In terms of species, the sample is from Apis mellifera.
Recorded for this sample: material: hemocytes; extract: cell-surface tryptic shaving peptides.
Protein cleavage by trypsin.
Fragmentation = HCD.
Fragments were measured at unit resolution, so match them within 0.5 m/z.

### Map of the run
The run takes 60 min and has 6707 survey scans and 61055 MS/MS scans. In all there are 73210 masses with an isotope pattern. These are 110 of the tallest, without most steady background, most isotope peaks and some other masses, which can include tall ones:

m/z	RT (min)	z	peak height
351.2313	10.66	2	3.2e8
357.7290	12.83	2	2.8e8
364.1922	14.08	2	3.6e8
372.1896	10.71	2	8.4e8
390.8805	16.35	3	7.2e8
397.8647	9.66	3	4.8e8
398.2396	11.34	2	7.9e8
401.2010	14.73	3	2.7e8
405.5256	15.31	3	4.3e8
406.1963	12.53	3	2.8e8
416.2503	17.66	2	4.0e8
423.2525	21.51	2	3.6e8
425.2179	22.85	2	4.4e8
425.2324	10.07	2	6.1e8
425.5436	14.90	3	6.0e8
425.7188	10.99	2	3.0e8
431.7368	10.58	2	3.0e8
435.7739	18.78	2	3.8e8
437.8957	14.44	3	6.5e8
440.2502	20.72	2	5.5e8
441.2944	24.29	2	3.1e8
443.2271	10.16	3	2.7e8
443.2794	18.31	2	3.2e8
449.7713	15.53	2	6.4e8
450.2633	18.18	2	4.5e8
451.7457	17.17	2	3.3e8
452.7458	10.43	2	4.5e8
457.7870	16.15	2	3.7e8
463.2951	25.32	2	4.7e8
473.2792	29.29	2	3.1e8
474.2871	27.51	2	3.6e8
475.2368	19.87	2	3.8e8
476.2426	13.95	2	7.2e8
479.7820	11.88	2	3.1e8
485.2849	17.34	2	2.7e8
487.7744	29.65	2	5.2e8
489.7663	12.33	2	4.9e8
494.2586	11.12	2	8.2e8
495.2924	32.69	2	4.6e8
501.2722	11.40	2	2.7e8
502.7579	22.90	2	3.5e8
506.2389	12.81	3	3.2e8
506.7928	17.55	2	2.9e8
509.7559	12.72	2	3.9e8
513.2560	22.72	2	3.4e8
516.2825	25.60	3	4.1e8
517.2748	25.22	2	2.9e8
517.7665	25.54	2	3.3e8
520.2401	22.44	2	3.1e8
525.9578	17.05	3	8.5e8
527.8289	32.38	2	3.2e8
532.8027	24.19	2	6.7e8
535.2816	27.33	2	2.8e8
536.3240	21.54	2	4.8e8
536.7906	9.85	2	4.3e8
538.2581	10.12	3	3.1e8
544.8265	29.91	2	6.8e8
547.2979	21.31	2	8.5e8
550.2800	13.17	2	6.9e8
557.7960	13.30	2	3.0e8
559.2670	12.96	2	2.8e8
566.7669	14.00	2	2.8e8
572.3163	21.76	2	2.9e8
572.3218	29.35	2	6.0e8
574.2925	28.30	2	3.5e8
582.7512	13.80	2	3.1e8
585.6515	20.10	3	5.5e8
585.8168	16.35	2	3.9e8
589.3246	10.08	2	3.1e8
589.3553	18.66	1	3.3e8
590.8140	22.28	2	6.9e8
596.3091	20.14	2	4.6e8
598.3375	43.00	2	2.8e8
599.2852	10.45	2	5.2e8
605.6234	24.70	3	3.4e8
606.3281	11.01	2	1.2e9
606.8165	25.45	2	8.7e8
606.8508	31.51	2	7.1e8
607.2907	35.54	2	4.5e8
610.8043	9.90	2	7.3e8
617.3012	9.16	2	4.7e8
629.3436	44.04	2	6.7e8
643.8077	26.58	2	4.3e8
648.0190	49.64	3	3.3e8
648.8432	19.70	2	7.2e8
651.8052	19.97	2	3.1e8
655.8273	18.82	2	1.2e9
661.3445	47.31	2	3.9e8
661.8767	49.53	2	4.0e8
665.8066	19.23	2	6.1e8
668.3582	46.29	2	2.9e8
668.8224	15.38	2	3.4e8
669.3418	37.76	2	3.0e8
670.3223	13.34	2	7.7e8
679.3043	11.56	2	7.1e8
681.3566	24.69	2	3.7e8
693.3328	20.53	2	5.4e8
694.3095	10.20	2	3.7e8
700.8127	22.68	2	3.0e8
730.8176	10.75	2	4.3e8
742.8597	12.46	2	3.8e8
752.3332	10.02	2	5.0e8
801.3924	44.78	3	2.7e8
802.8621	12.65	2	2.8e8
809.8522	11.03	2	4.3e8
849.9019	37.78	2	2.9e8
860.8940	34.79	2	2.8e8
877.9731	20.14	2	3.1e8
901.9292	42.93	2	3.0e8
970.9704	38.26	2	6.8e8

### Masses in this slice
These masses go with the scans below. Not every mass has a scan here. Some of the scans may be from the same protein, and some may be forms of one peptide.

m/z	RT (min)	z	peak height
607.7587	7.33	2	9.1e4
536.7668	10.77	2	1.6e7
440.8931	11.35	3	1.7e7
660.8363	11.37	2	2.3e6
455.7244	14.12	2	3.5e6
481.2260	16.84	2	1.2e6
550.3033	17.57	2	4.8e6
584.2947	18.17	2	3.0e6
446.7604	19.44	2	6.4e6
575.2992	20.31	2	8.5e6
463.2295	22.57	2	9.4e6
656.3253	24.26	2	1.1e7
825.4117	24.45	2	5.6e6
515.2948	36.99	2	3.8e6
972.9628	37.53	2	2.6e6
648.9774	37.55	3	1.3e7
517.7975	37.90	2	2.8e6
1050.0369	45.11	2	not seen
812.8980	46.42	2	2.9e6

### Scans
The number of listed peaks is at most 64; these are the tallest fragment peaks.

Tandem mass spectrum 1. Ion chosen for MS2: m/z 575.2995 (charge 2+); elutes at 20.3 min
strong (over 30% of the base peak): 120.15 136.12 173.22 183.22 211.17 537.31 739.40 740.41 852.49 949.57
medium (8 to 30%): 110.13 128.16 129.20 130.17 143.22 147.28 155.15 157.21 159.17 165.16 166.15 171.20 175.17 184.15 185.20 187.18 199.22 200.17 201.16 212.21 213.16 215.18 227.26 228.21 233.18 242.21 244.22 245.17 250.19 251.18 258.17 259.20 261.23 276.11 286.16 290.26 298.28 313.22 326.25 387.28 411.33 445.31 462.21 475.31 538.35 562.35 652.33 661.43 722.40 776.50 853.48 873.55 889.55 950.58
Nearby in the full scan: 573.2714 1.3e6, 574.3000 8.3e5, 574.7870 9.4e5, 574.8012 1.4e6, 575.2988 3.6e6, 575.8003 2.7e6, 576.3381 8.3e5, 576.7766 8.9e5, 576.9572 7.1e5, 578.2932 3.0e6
Peptide: VTPLSDGTFGR (90%)
Fragment assignments:
  175.17 y1
  537.31 y5
  652.33 y6
  739.40 y7
  852.49 y8
  949.57 y9
  475.31 y9^2
  201.16 b2
  298.28 b3
  411.33 b4
  215.18 y2-NH3
  722.40 y7-NH3
  183.22 b2-H2O
  173.22 a2
  120.15 F immonium
  538.35 y5 M+1
  740.41 y7 M+1
  853.48 y8 M+1
  950.58 y9 M+1

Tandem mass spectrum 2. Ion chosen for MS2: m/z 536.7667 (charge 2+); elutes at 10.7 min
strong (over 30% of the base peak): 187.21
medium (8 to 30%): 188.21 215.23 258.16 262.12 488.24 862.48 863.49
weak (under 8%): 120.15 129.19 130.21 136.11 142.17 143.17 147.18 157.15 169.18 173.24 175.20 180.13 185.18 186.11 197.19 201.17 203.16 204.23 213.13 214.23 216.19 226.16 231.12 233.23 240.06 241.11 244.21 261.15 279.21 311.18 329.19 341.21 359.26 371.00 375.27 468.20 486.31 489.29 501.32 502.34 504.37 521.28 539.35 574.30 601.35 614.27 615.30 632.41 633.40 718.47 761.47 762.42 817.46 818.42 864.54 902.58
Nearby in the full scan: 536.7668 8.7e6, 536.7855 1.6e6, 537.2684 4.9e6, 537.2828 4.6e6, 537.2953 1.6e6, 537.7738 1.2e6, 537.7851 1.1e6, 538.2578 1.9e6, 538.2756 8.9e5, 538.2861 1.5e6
Peptide: not identified

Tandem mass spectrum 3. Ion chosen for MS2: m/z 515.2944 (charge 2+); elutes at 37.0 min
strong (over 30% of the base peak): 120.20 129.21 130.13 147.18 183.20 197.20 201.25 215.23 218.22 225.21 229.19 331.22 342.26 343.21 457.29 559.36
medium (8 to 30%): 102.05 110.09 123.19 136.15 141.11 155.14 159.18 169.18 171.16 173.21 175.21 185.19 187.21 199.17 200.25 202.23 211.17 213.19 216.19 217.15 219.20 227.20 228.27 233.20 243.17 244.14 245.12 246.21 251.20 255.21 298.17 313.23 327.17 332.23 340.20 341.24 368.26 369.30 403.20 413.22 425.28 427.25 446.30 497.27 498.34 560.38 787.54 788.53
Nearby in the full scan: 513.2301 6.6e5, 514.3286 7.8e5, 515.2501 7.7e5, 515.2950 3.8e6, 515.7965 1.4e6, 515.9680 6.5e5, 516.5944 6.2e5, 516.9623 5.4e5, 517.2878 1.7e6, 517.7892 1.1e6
Peptide: ELDIIDIAK (99%)
Fragment assignments:
  147.18 y1
  218.22 y2
  331.22 y3
  446.30 y4
  559.36 y5
  787.54 y7
  243.17 b2
  129.21 y1-H2O
  313.23 y3-H2O
  225.21 b2-H2O
  340.20 b3-H2O
  102.05 a1
  215.23 a2
  560.38 y5 M+1
  788.53 y7 M+1

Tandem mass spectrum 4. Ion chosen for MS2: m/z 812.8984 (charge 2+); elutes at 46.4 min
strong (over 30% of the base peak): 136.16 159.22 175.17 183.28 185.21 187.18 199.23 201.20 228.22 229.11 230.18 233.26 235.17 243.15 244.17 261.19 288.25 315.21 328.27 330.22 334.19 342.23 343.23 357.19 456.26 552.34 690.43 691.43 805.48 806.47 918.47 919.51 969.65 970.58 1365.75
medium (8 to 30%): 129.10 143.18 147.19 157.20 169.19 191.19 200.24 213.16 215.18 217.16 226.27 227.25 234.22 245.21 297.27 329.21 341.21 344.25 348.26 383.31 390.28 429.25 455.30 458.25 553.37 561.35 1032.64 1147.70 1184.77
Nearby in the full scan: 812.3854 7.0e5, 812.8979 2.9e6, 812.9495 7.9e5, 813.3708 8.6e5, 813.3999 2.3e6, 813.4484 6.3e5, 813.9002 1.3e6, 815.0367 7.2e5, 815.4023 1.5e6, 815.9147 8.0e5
Peptide: LFSMDLIDESGEIR (99%)
Fragment assignments:
  175.17 y1
  288.25 y2
  561.35 y5
  690.43 y6
  805.48 y7
  918.47 y8
  261.19 b2
  348.26 b3
  157.20 y1-H2O
  243.15 b2-H2O
  330.22 b3-H2O
  233.26 a2

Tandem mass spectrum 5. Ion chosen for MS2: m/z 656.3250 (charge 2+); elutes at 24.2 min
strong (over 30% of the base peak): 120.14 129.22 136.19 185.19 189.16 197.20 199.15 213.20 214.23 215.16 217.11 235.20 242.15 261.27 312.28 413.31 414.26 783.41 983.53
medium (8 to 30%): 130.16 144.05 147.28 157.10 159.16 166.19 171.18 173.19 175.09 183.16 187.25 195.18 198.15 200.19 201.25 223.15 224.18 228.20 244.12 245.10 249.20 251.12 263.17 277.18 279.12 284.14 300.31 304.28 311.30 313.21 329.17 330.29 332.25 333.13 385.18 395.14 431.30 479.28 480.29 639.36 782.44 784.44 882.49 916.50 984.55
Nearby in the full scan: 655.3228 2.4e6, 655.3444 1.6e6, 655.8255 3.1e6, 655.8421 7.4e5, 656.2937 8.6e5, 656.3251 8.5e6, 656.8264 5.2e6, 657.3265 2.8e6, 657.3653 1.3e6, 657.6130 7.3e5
Peptide: DTLTVSTDFANK (99%)
Fragment assignments:
  147.28 y1
  261.27 y2
  332.25 y3
  479.28 y4
  782.44 y7
  217.11 b2
  431.30 b4
  129.22 y1-H2O
  244.12 y2-NH3
  199.15 b2-H2O
  312.28 b3-H2O
  413.31 b4-H2O
  189.16 a2
  120.14 F immonium

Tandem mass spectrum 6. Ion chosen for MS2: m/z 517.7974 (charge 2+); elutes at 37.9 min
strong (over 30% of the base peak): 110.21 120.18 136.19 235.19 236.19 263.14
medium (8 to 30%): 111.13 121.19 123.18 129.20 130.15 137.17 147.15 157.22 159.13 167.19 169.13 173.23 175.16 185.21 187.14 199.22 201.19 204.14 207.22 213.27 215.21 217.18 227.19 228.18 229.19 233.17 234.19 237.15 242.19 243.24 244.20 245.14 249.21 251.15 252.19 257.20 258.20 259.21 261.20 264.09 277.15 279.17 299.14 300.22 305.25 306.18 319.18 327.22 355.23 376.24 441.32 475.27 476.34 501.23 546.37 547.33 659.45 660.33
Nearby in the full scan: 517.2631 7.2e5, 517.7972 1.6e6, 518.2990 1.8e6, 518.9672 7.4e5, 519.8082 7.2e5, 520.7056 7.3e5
Peptide: DFLIAGLASK (99%)
Fragment assignments:
  147.15 y1
  234.19 y2
  305.25 y3
  475.27 y5
  546.37 y6
  659.45 y7
  263.14 b2
  376.24 b3
  130.15 y1-NH3
  217.18 y2-NH3
  245.14 b2-H2O
  235.19 a2
  120.18 F immonium

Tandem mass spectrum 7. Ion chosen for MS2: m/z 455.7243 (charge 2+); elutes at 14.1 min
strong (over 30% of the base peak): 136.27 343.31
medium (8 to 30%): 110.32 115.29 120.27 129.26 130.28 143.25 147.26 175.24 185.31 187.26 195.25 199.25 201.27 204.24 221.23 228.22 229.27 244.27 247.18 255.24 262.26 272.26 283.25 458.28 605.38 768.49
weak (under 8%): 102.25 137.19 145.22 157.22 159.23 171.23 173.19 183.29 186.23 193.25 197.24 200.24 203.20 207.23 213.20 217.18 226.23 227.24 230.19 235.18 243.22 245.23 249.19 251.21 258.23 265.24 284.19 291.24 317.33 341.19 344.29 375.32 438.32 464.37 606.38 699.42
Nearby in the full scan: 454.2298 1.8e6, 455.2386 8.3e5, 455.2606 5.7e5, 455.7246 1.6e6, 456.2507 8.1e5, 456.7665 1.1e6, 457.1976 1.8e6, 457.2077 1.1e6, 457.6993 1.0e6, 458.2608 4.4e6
Peptide: AAYFDAPR (99%)
Fragment assignments:
  175.24 y1
  272.26 y2
  343.31 y3
  458.28 y4
  605.38 y5
  768.49 y6
  143.25 b2
  157.22 y1-H2O
  255.24 y2-NH3
  115.29 a2
  120.27 F immonium
  136.27 Y immonium
  606.38 y5 M+1

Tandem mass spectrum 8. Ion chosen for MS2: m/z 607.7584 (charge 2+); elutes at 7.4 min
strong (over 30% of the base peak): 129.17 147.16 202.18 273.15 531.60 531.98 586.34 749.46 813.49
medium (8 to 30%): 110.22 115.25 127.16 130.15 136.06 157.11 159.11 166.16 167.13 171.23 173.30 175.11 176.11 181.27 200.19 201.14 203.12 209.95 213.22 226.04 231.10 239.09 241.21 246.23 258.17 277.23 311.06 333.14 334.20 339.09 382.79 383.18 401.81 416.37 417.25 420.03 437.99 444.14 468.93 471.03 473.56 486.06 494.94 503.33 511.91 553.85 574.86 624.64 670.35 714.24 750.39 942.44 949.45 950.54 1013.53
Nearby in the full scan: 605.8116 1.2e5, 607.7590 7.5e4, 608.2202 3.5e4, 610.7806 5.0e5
Peptide: SNAEYM(+15.99)SPSGR (99%)
Fragment assignments:
  175.11 y1
  416.37 y4
  503.33 y5
  813.49 y7
  942.44 y8
  1013.53 y9
  202.18 b2
  273.15 b3
  157.11 y1-H2O
  136.06 Y immonium

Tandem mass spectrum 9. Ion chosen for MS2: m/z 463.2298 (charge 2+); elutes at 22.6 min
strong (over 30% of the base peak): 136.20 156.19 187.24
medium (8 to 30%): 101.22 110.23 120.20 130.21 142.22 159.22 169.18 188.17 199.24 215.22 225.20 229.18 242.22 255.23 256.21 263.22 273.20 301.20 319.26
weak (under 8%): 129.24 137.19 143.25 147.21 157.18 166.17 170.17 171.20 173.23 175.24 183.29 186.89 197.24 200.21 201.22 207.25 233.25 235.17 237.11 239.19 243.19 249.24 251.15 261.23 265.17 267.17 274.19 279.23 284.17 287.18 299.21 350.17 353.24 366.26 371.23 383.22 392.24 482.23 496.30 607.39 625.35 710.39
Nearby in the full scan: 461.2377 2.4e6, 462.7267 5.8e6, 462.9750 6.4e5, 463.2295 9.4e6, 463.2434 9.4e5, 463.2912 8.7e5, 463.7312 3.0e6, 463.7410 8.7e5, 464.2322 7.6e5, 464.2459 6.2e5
Peptide: NWELQVH (98%)
Fragment assignments:
  156.19 y1
  255.23 y2
  383.22 y3
  496.30 y4
  625.35 y5
  301.20 b2
  366.26 y3-NH3
  607.39 y5-H2O
  284.17 b2-NH3
  273.20 a2
  110.23 H immonium
  159.22 W immonium

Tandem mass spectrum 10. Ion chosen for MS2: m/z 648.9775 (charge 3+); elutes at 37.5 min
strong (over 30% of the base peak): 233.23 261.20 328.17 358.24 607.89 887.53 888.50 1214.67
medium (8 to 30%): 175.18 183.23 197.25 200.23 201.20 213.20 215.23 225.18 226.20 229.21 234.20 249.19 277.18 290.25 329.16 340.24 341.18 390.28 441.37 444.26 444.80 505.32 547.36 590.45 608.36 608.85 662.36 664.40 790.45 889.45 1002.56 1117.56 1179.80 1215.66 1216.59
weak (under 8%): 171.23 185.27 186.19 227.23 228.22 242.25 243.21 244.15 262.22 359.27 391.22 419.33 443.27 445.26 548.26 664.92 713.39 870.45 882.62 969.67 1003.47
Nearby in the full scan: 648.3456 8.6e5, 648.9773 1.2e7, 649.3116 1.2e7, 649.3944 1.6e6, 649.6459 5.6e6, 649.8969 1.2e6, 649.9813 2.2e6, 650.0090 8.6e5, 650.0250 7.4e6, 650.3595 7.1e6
Peptide: LFELDLPDDPKDQEDR (99%)
Fragment assignments:
  175.18 y1
  290.25 y2
  419.33 y3
  547.36 y4
  662.36 y5
  790.45 y6
  887.53 y7
  444.26 y7^2
  1002.56 y8
  1117.56 y9
  1214.67 y10
  607.89 y10^2
  664.40 y11^2
  443.27 y11^3
  261.20 b2
  390.28 b3
  870.45 y7-NH3
  233.23 a2
  590.45 a5
  391.22 b3 M+1
  548.26 y4 M+1
  888.50 y7 M+1
  1003.47 y8 M+1
  1215.66 y10 M+1

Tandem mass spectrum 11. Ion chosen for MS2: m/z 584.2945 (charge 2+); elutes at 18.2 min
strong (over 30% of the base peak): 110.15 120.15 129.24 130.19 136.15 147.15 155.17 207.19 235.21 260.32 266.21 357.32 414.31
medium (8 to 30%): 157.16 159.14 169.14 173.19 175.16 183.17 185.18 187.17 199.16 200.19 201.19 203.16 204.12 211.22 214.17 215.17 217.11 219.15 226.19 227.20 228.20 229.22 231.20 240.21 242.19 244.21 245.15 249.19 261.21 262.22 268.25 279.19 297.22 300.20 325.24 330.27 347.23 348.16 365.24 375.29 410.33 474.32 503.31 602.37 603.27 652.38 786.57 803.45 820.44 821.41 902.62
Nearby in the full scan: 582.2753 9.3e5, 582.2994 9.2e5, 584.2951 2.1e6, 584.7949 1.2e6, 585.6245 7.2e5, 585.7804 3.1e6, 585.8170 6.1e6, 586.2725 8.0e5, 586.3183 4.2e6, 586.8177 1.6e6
Peptide: YAISMVNNAGK (99%)
Fragment assignments:
  147.15 y1
  503.31 y5
  602.37 y6
  820.44 y8
  235.21 b2
  129.24 y1-H2O
  187.17 y2-NH3
  217.11 b2-H2O
  330.27 b3-H2O
  207.19 a2
  821.41 y8 M+1

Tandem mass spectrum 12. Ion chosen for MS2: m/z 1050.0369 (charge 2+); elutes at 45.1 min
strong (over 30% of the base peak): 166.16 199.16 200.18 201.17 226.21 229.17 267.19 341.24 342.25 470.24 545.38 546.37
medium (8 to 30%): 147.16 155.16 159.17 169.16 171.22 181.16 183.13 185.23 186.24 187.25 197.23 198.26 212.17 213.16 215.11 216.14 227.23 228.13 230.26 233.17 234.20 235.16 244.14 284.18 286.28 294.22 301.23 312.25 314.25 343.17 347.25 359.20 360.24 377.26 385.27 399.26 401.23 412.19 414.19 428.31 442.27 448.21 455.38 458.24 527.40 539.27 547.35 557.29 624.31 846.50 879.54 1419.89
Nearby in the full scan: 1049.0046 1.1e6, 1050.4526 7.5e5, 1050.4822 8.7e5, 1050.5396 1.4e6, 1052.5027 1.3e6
Peptide: DIILTGEHPVSQETLAQTF (90%)
Fragment assignments:
  166.16 y1
  267.19 y2
  229.17 b2
  342.25 b3
  455.38 b4
  879.54 b8
  1419.89 b13
  377.26 y3-H2O
  201.17 a2
  314.25 a3

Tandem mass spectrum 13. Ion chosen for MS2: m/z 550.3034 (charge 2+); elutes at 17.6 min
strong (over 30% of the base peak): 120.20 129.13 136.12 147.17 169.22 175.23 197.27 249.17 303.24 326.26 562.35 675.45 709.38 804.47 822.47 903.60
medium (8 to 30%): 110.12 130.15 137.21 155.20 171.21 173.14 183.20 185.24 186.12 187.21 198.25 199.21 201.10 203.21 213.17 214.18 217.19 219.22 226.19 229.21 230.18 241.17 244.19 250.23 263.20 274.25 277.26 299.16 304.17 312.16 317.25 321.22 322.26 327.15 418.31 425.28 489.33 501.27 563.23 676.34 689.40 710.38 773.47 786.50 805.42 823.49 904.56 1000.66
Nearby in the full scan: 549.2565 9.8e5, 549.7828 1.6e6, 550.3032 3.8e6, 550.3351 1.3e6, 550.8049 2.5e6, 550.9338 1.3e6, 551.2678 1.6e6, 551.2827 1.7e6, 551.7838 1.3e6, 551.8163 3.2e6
Peptide: VPVEIGSDGVK (99%)
Fragment assignments:
  147.17 y1
  303.24 y3
  418.31 y4
  562.35 y6
  675.45 y7
  804.47 y8
  903.60 y9
  1000.66 y10
  197.27 b2
  425.28 b4
  129.13 y1-H2O
  229.21 y2-NH3
  786.50 y8-H2O
  169.22 a2
  563.23 y6 M+1
  676.34 y7 M+1
  805.42 y8 M+1
  904.56 y9 M+1

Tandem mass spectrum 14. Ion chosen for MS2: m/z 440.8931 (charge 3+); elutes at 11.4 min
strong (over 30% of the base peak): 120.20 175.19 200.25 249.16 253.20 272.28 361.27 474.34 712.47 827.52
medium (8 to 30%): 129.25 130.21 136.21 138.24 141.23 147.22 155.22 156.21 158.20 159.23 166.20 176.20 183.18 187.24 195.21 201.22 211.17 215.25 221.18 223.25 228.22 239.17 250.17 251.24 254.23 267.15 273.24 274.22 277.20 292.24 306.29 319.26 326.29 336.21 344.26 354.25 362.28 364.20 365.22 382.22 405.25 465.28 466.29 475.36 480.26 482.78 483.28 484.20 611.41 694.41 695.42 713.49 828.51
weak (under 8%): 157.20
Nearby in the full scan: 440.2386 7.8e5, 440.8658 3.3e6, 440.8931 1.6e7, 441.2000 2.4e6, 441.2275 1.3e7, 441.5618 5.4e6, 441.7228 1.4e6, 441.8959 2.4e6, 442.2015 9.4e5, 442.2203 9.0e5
Peptide: NLEHDTHISVR (99%)
Fragment assignments:
  175.19 y1
  274.22 y2
  361.27 y3
  474.34 y4
  611.41 y5
  306.29 y5^2
  712.47 y6
  827.52 y7
  482.78 y8^2
  228.22 b2
  211.17 b2-NH3
  200.25 a2
  466.29 a4
  362.28 y3 M+1
  475.36 y4 M+1
  713.49 y6 M+1
  828.51 y7 M+1

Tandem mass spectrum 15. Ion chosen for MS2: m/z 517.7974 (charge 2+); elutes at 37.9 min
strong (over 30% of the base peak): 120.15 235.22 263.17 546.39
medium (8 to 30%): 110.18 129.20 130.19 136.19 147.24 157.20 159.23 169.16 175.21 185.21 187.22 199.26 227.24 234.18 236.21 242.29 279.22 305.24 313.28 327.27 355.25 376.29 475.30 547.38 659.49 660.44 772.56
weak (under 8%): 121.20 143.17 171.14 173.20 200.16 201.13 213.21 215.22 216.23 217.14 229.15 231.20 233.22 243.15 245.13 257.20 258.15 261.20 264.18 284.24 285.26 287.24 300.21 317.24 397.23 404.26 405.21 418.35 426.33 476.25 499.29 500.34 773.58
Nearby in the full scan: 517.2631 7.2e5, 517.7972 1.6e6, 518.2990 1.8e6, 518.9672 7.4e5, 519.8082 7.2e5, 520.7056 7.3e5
The same precursor as scan 6 and at about the same time. Shared peaks include scan 6's b2, b3, y1, y2, y3, y5, y6 and y7.
Peptide: DFLIAGLASK (99%)
Fragment assignments:
  147.24 y1
  234.18 y2
  305.24 y3
  418.35 y4
  475.30 y5
  546.39 y6
  659.49 y7
  772.56 y8
  263.17 b2
  376.29 b3
  129.20 y1-H2O
  130.19 y1-NH3
  216.23 y2-H2O
  217.14 y2-NH3
  287.24 y3-H2O
  245.13 b2-H2O
  235.22 a2
  120.15 F immonium
  476.25 y5 M+1
  547.38 y6 M+1
  660.44 y7 M+1

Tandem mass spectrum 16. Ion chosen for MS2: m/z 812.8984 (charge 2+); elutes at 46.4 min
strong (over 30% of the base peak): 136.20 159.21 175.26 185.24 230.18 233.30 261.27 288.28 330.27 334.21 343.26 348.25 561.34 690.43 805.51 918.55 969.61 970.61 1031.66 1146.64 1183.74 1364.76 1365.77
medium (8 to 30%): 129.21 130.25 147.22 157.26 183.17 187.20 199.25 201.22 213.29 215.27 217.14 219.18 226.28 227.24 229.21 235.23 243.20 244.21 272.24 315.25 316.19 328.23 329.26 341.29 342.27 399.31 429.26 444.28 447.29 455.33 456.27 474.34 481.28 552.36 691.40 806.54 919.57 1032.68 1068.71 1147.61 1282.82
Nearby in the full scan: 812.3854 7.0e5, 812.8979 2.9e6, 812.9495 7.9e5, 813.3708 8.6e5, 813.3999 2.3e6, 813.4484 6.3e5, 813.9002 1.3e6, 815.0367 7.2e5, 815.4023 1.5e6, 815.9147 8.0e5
Same precursor as scan 4 and at about the same time. Shared peaks include that scan's b2, b3, y1, y2, y5, y6, y7 and y8.
Peptide: LFSMDLIDESGEIR (99%)
Fragment assignments:
  175.26 y1
  288.28 y2
  474.34 y4
  561.34 y5
  690.43 y6
  805.51 y7
  918.55 y8
  1031.66 y9
  1146.64 y10
  1364.76 y12
  261.27 b2
  348.25 b3
  157.26 y1-H2O
  399.31 y3-H2O
  243.20 b2-H2O
  330.27 b3-H2O
  233.30 a2
  691.40 y6 M+1
  806.54 y7 M+1
  919.57 y8 M+1
  1032.68 y9 M+1
  1147.61 y10 M+1
  1365.77 y12 M+1

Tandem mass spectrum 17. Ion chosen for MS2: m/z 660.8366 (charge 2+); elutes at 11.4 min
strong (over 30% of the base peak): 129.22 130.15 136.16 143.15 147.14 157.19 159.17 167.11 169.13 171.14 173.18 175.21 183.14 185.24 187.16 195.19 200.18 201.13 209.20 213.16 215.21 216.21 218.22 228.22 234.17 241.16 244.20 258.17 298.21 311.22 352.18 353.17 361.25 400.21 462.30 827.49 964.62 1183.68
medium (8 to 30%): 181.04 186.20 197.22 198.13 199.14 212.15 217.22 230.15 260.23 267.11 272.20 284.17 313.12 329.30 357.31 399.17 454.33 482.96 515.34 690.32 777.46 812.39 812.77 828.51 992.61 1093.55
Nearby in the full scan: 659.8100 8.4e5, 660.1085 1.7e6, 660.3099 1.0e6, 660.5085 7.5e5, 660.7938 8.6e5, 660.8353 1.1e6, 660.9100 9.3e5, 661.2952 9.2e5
Same neutral mass as scan 14, in a different charge state and at about the same time. Recurring here: scan 14's b2, y1, y3, y7 and y8^2.
Peptide: NLEHDTHISVR (90%)
Fragment assignments:
  175.21 y1
  361.25 y3
  827.49 y7
  964.62 y8
  482.96 y8^2
  1093.55 y9
  228.22 b2
  357.31 b3
  157.19 y1-H2O
  200.18 a2
  329.30 a3
  828.51 y7 M+1

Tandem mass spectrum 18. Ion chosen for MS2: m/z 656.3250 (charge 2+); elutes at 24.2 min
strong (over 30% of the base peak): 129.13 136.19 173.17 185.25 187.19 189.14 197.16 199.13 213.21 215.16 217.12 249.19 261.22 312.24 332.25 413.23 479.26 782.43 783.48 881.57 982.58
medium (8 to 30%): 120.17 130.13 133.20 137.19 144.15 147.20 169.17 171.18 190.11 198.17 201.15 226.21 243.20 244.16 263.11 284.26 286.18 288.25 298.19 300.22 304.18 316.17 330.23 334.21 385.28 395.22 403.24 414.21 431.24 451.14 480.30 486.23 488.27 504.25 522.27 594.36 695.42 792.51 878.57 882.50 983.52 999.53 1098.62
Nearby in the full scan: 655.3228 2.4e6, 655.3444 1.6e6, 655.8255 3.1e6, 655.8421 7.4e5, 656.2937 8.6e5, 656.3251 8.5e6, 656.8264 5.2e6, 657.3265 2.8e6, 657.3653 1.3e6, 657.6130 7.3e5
Same precursor as scan 5 and at about the same time. The peaks in common include scan 5's b2, b4, y1, y2, y3, y4 and y7.
Peptide: DTLTVSTDFANK (99%)
Fragment assignments:
  147.20 y1
  261.22 y2
  332.25 y3
  479.26 y4
  594.36 y5
  695.42 y6
  782.43 y7
  881.57 y8
  982.58 y9
  217.12 b2
  330.23 b3
  431.24 b4
  129.13 y1-H2O
  243.20 y2-H2O
  244.16 y2-NH3
  199.13 b2-H2O
  312.24 b3-H2O
  413.23 b4-H2O
  189.14 a2
  403.24 a4
  120.17 F immonium
  414.21 b4-H2O M+1
  480.30 y4 M+1
  783.48 y7 M+1
  882.50 y8 M+1
  983.52 y9 M+1

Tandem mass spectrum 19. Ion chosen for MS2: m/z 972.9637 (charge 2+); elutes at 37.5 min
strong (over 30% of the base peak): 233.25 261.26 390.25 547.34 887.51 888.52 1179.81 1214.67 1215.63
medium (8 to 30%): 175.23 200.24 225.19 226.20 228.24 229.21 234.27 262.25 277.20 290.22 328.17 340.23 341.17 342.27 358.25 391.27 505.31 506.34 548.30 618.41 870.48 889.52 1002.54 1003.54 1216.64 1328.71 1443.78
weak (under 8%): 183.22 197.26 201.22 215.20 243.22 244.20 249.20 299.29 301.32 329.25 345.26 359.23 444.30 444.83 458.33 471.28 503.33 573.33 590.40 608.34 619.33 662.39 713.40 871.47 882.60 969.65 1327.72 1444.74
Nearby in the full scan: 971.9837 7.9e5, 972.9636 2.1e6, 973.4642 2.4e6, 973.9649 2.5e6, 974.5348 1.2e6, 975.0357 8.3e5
Same neutral mass as scan 10, in a different charge state and at about the same time. The peaks in common include scan 10's b3, y1, y2, y4, y5, y7, y8 and y10.
Peptide: LFELDLPDDPKDQEDR (99%)
Fragment assignments:
  175.23 y1
  290.22 y2
  547.34 y4
  662.39 y5
  887.51 y7
  1002.54 y8
  1214.67 y10
  1327.72 y11
  261.26 b2
  390.25 b3
  503.33 b4
  618.41 b5
  870.48 y7-NH3
  243.22 b2-H2O
  233.25 a2
  590.40 a5
  391.27 b3 M+1
  548.30 y4 M+1
  619.33 b5 M+1

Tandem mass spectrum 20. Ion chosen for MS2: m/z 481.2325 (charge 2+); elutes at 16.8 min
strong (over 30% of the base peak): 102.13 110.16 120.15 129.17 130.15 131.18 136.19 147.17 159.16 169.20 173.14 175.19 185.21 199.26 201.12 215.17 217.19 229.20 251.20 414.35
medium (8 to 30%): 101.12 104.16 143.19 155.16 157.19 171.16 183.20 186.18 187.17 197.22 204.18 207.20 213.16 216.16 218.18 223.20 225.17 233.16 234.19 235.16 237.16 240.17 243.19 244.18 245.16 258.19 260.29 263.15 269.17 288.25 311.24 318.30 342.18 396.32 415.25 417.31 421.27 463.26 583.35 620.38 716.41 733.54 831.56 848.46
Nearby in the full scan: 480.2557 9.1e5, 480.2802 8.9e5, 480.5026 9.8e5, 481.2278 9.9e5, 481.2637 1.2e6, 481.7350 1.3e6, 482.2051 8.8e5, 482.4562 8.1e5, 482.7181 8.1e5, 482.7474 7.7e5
Peptide: unassigned

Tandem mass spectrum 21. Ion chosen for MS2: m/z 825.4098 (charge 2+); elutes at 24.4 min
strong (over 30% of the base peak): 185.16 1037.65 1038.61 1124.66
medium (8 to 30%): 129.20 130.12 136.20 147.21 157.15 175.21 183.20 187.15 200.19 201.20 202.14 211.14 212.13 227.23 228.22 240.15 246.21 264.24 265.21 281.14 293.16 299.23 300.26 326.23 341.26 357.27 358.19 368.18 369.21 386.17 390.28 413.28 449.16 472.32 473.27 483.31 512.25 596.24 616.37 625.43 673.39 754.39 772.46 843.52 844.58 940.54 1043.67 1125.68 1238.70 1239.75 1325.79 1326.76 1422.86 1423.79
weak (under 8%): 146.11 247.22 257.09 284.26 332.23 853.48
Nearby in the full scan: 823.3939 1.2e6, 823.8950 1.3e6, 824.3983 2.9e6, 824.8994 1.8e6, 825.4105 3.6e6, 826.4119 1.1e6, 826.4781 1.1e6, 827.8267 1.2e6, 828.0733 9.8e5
Peptide: LNPSNSPSVELSSYR (99%)
Fragment assignments:
  175.21 y1
  512.25 y4
  625.43 y5
  754.39 y6
  853.48 y7
  940.54 y8
  1037.65 y9
  1124.66 y10
  1238.70 y11
  1325.79 y12
  1422.86 y13
  228.22 b2
  157.15 y1-H2O
  211.14 b2-NH3
  200.19 a2
  136.20 Y immonium
  1038.61 y9 M+1
  1125.68 y10 M+1
  1239.75 y11 M+1
  1326.76 y12 M+1
  1423.79 y13 M+1

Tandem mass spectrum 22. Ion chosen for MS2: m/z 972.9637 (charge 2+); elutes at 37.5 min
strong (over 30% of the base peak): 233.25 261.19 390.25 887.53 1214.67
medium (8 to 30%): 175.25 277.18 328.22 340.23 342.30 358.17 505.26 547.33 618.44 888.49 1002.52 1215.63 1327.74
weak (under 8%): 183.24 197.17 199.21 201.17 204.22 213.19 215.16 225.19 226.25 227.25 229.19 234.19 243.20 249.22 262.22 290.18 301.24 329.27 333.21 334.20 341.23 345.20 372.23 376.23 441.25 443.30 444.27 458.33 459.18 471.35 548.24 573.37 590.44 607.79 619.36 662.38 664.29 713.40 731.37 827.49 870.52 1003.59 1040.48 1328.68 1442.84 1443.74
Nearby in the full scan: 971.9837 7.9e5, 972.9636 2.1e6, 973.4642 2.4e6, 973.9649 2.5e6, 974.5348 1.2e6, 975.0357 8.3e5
Same precursor as scan 19 and at about the same time. Recurring here: scan 19's y1, y2, y4, y5, y7, y8, y10 and y11.
Peptide: LFELDLPDDPKDQEDR (99%)
Fragment assignments:
  175.25 y1
  290.18 y2
  547.33 y4
  662.38 y5
  887.53 y7
  1002.52 y8
  1214.67 y10
  1327.74 y11
  1442.84 y12
  261.19 b2
  390.25 b3
  618.44 b5
  731.37 b6
  870.52 y7-NH3
  243.20 b2-H2O
  372.23 b3-H2O
  233.25 a2
  590.44 a5
  548.24 y4 M+1
  619.36 b5 M+1
  888.49 y7 M+1
  1003.59 y8 M+1
  1215.63 y10 M+1
  1328.68 y11 M+1
  1443.74 y12 M+1

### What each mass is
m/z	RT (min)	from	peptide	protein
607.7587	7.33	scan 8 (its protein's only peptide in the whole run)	SNAEYM(+15.99)SPSGR	Metaxin-2 isoform X1 (A0A7M7GJB8) (rests on one peptide)
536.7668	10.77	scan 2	unknown	-
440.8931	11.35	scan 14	NLEHDTHISVR	Vesicular integral-membrane protein VIP36 isoform X2 (A0A7M7GR16)
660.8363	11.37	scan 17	NLEHDTHISVR	Vesicular integral-membrane protein VIP36 isoform X2 (A0A7M7GR16)
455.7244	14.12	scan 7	AAYFDAPR	Vesicular integral-membrane protein VIP36 isoform X2 (A0A7M7GR16)
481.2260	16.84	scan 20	unknown	-
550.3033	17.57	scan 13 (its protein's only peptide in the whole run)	VPVEIGSDGVK	Zinc finger and BTB domain-containing protein 41 (A0A7M7GB53) (rests on one peptide)
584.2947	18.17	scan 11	YAISMVNNAGK	Replication protein A subunit (A0A7M7L944)
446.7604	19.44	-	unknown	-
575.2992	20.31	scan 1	VTPLSDGTFGR	Nuclear cap-binding protein subunit 2 (A0A7M7R6S6)
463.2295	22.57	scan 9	NWELQVH	Vesicular integral-membrane protein VIP36 isoform X2 (A0A7M7GR16)
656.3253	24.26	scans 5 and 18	DTLTVSTDFANK	Vesicular integral-membrane protein VIP36 isoform X2 (A0A7M7GR16)
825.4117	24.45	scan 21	LNPSNSPSVELSSYR	Nuclear cap-binding protein subunit 2 (A0A7M7R6S6)
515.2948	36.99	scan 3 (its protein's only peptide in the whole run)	ELDIIDIAK	ADP-ribosylhydrolase ARH3 (A0A7M7MMC9) (rests on one peptide)
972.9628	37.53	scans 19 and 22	LFELDLPDDPKDQEDR	Vesicular integral-membrane protein VIP36 isoform X2 (A0A7M7GR16)
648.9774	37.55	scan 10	LFELDLPDDPKDQEDR	Vesicular integral-membrane protein VIP36 isoform X2 (A0A7M7GR16)
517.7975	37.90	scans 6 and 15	DFLIAGLASK	Large ribosomal subunit protein mL44 (A0A7M7RAB1)
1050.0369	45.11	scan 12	DIILTGEHPVSQETLAQTF	Large ribosomal subunit protein mL44 (A0A7M7RAB1)
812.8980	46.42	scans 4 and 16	LFSMDLIDESGEIR	Replication protein A subunit (A0A7M7L944)

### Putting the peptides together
- Scans 1 and 21: 2 peptides of Nuclear cap-binding protein subunit 2 (413877, A0A7M7R6S6). These scans cover residues 6-20 and 156-166 of its 166 residues.
- Scans 4, 11 and 16: 2 peptides of Replication protein A subunit (LOC725934, A0A7M7L944). These scans cover residues 80-90 and 199-212 of its 597 residues.
- Scans 5, 7, 9, 10, 14, 17, 18, 19 and 22: 5 peptides of Vesicular integral-membrane protein VIP36 isoform X2 (552816, A0A7M7GR16). These scans cover residues 83-89, 180-190, 194-205, 245-260 and 267-274 of its 324 residues.
- Scans 6, 12 and 15: 2 peptides of Large ribosomal subunit protein mL44 (551321, A0A7M7RAB1). These scans cover residues 166-184 and 206-215 of its 313 residues.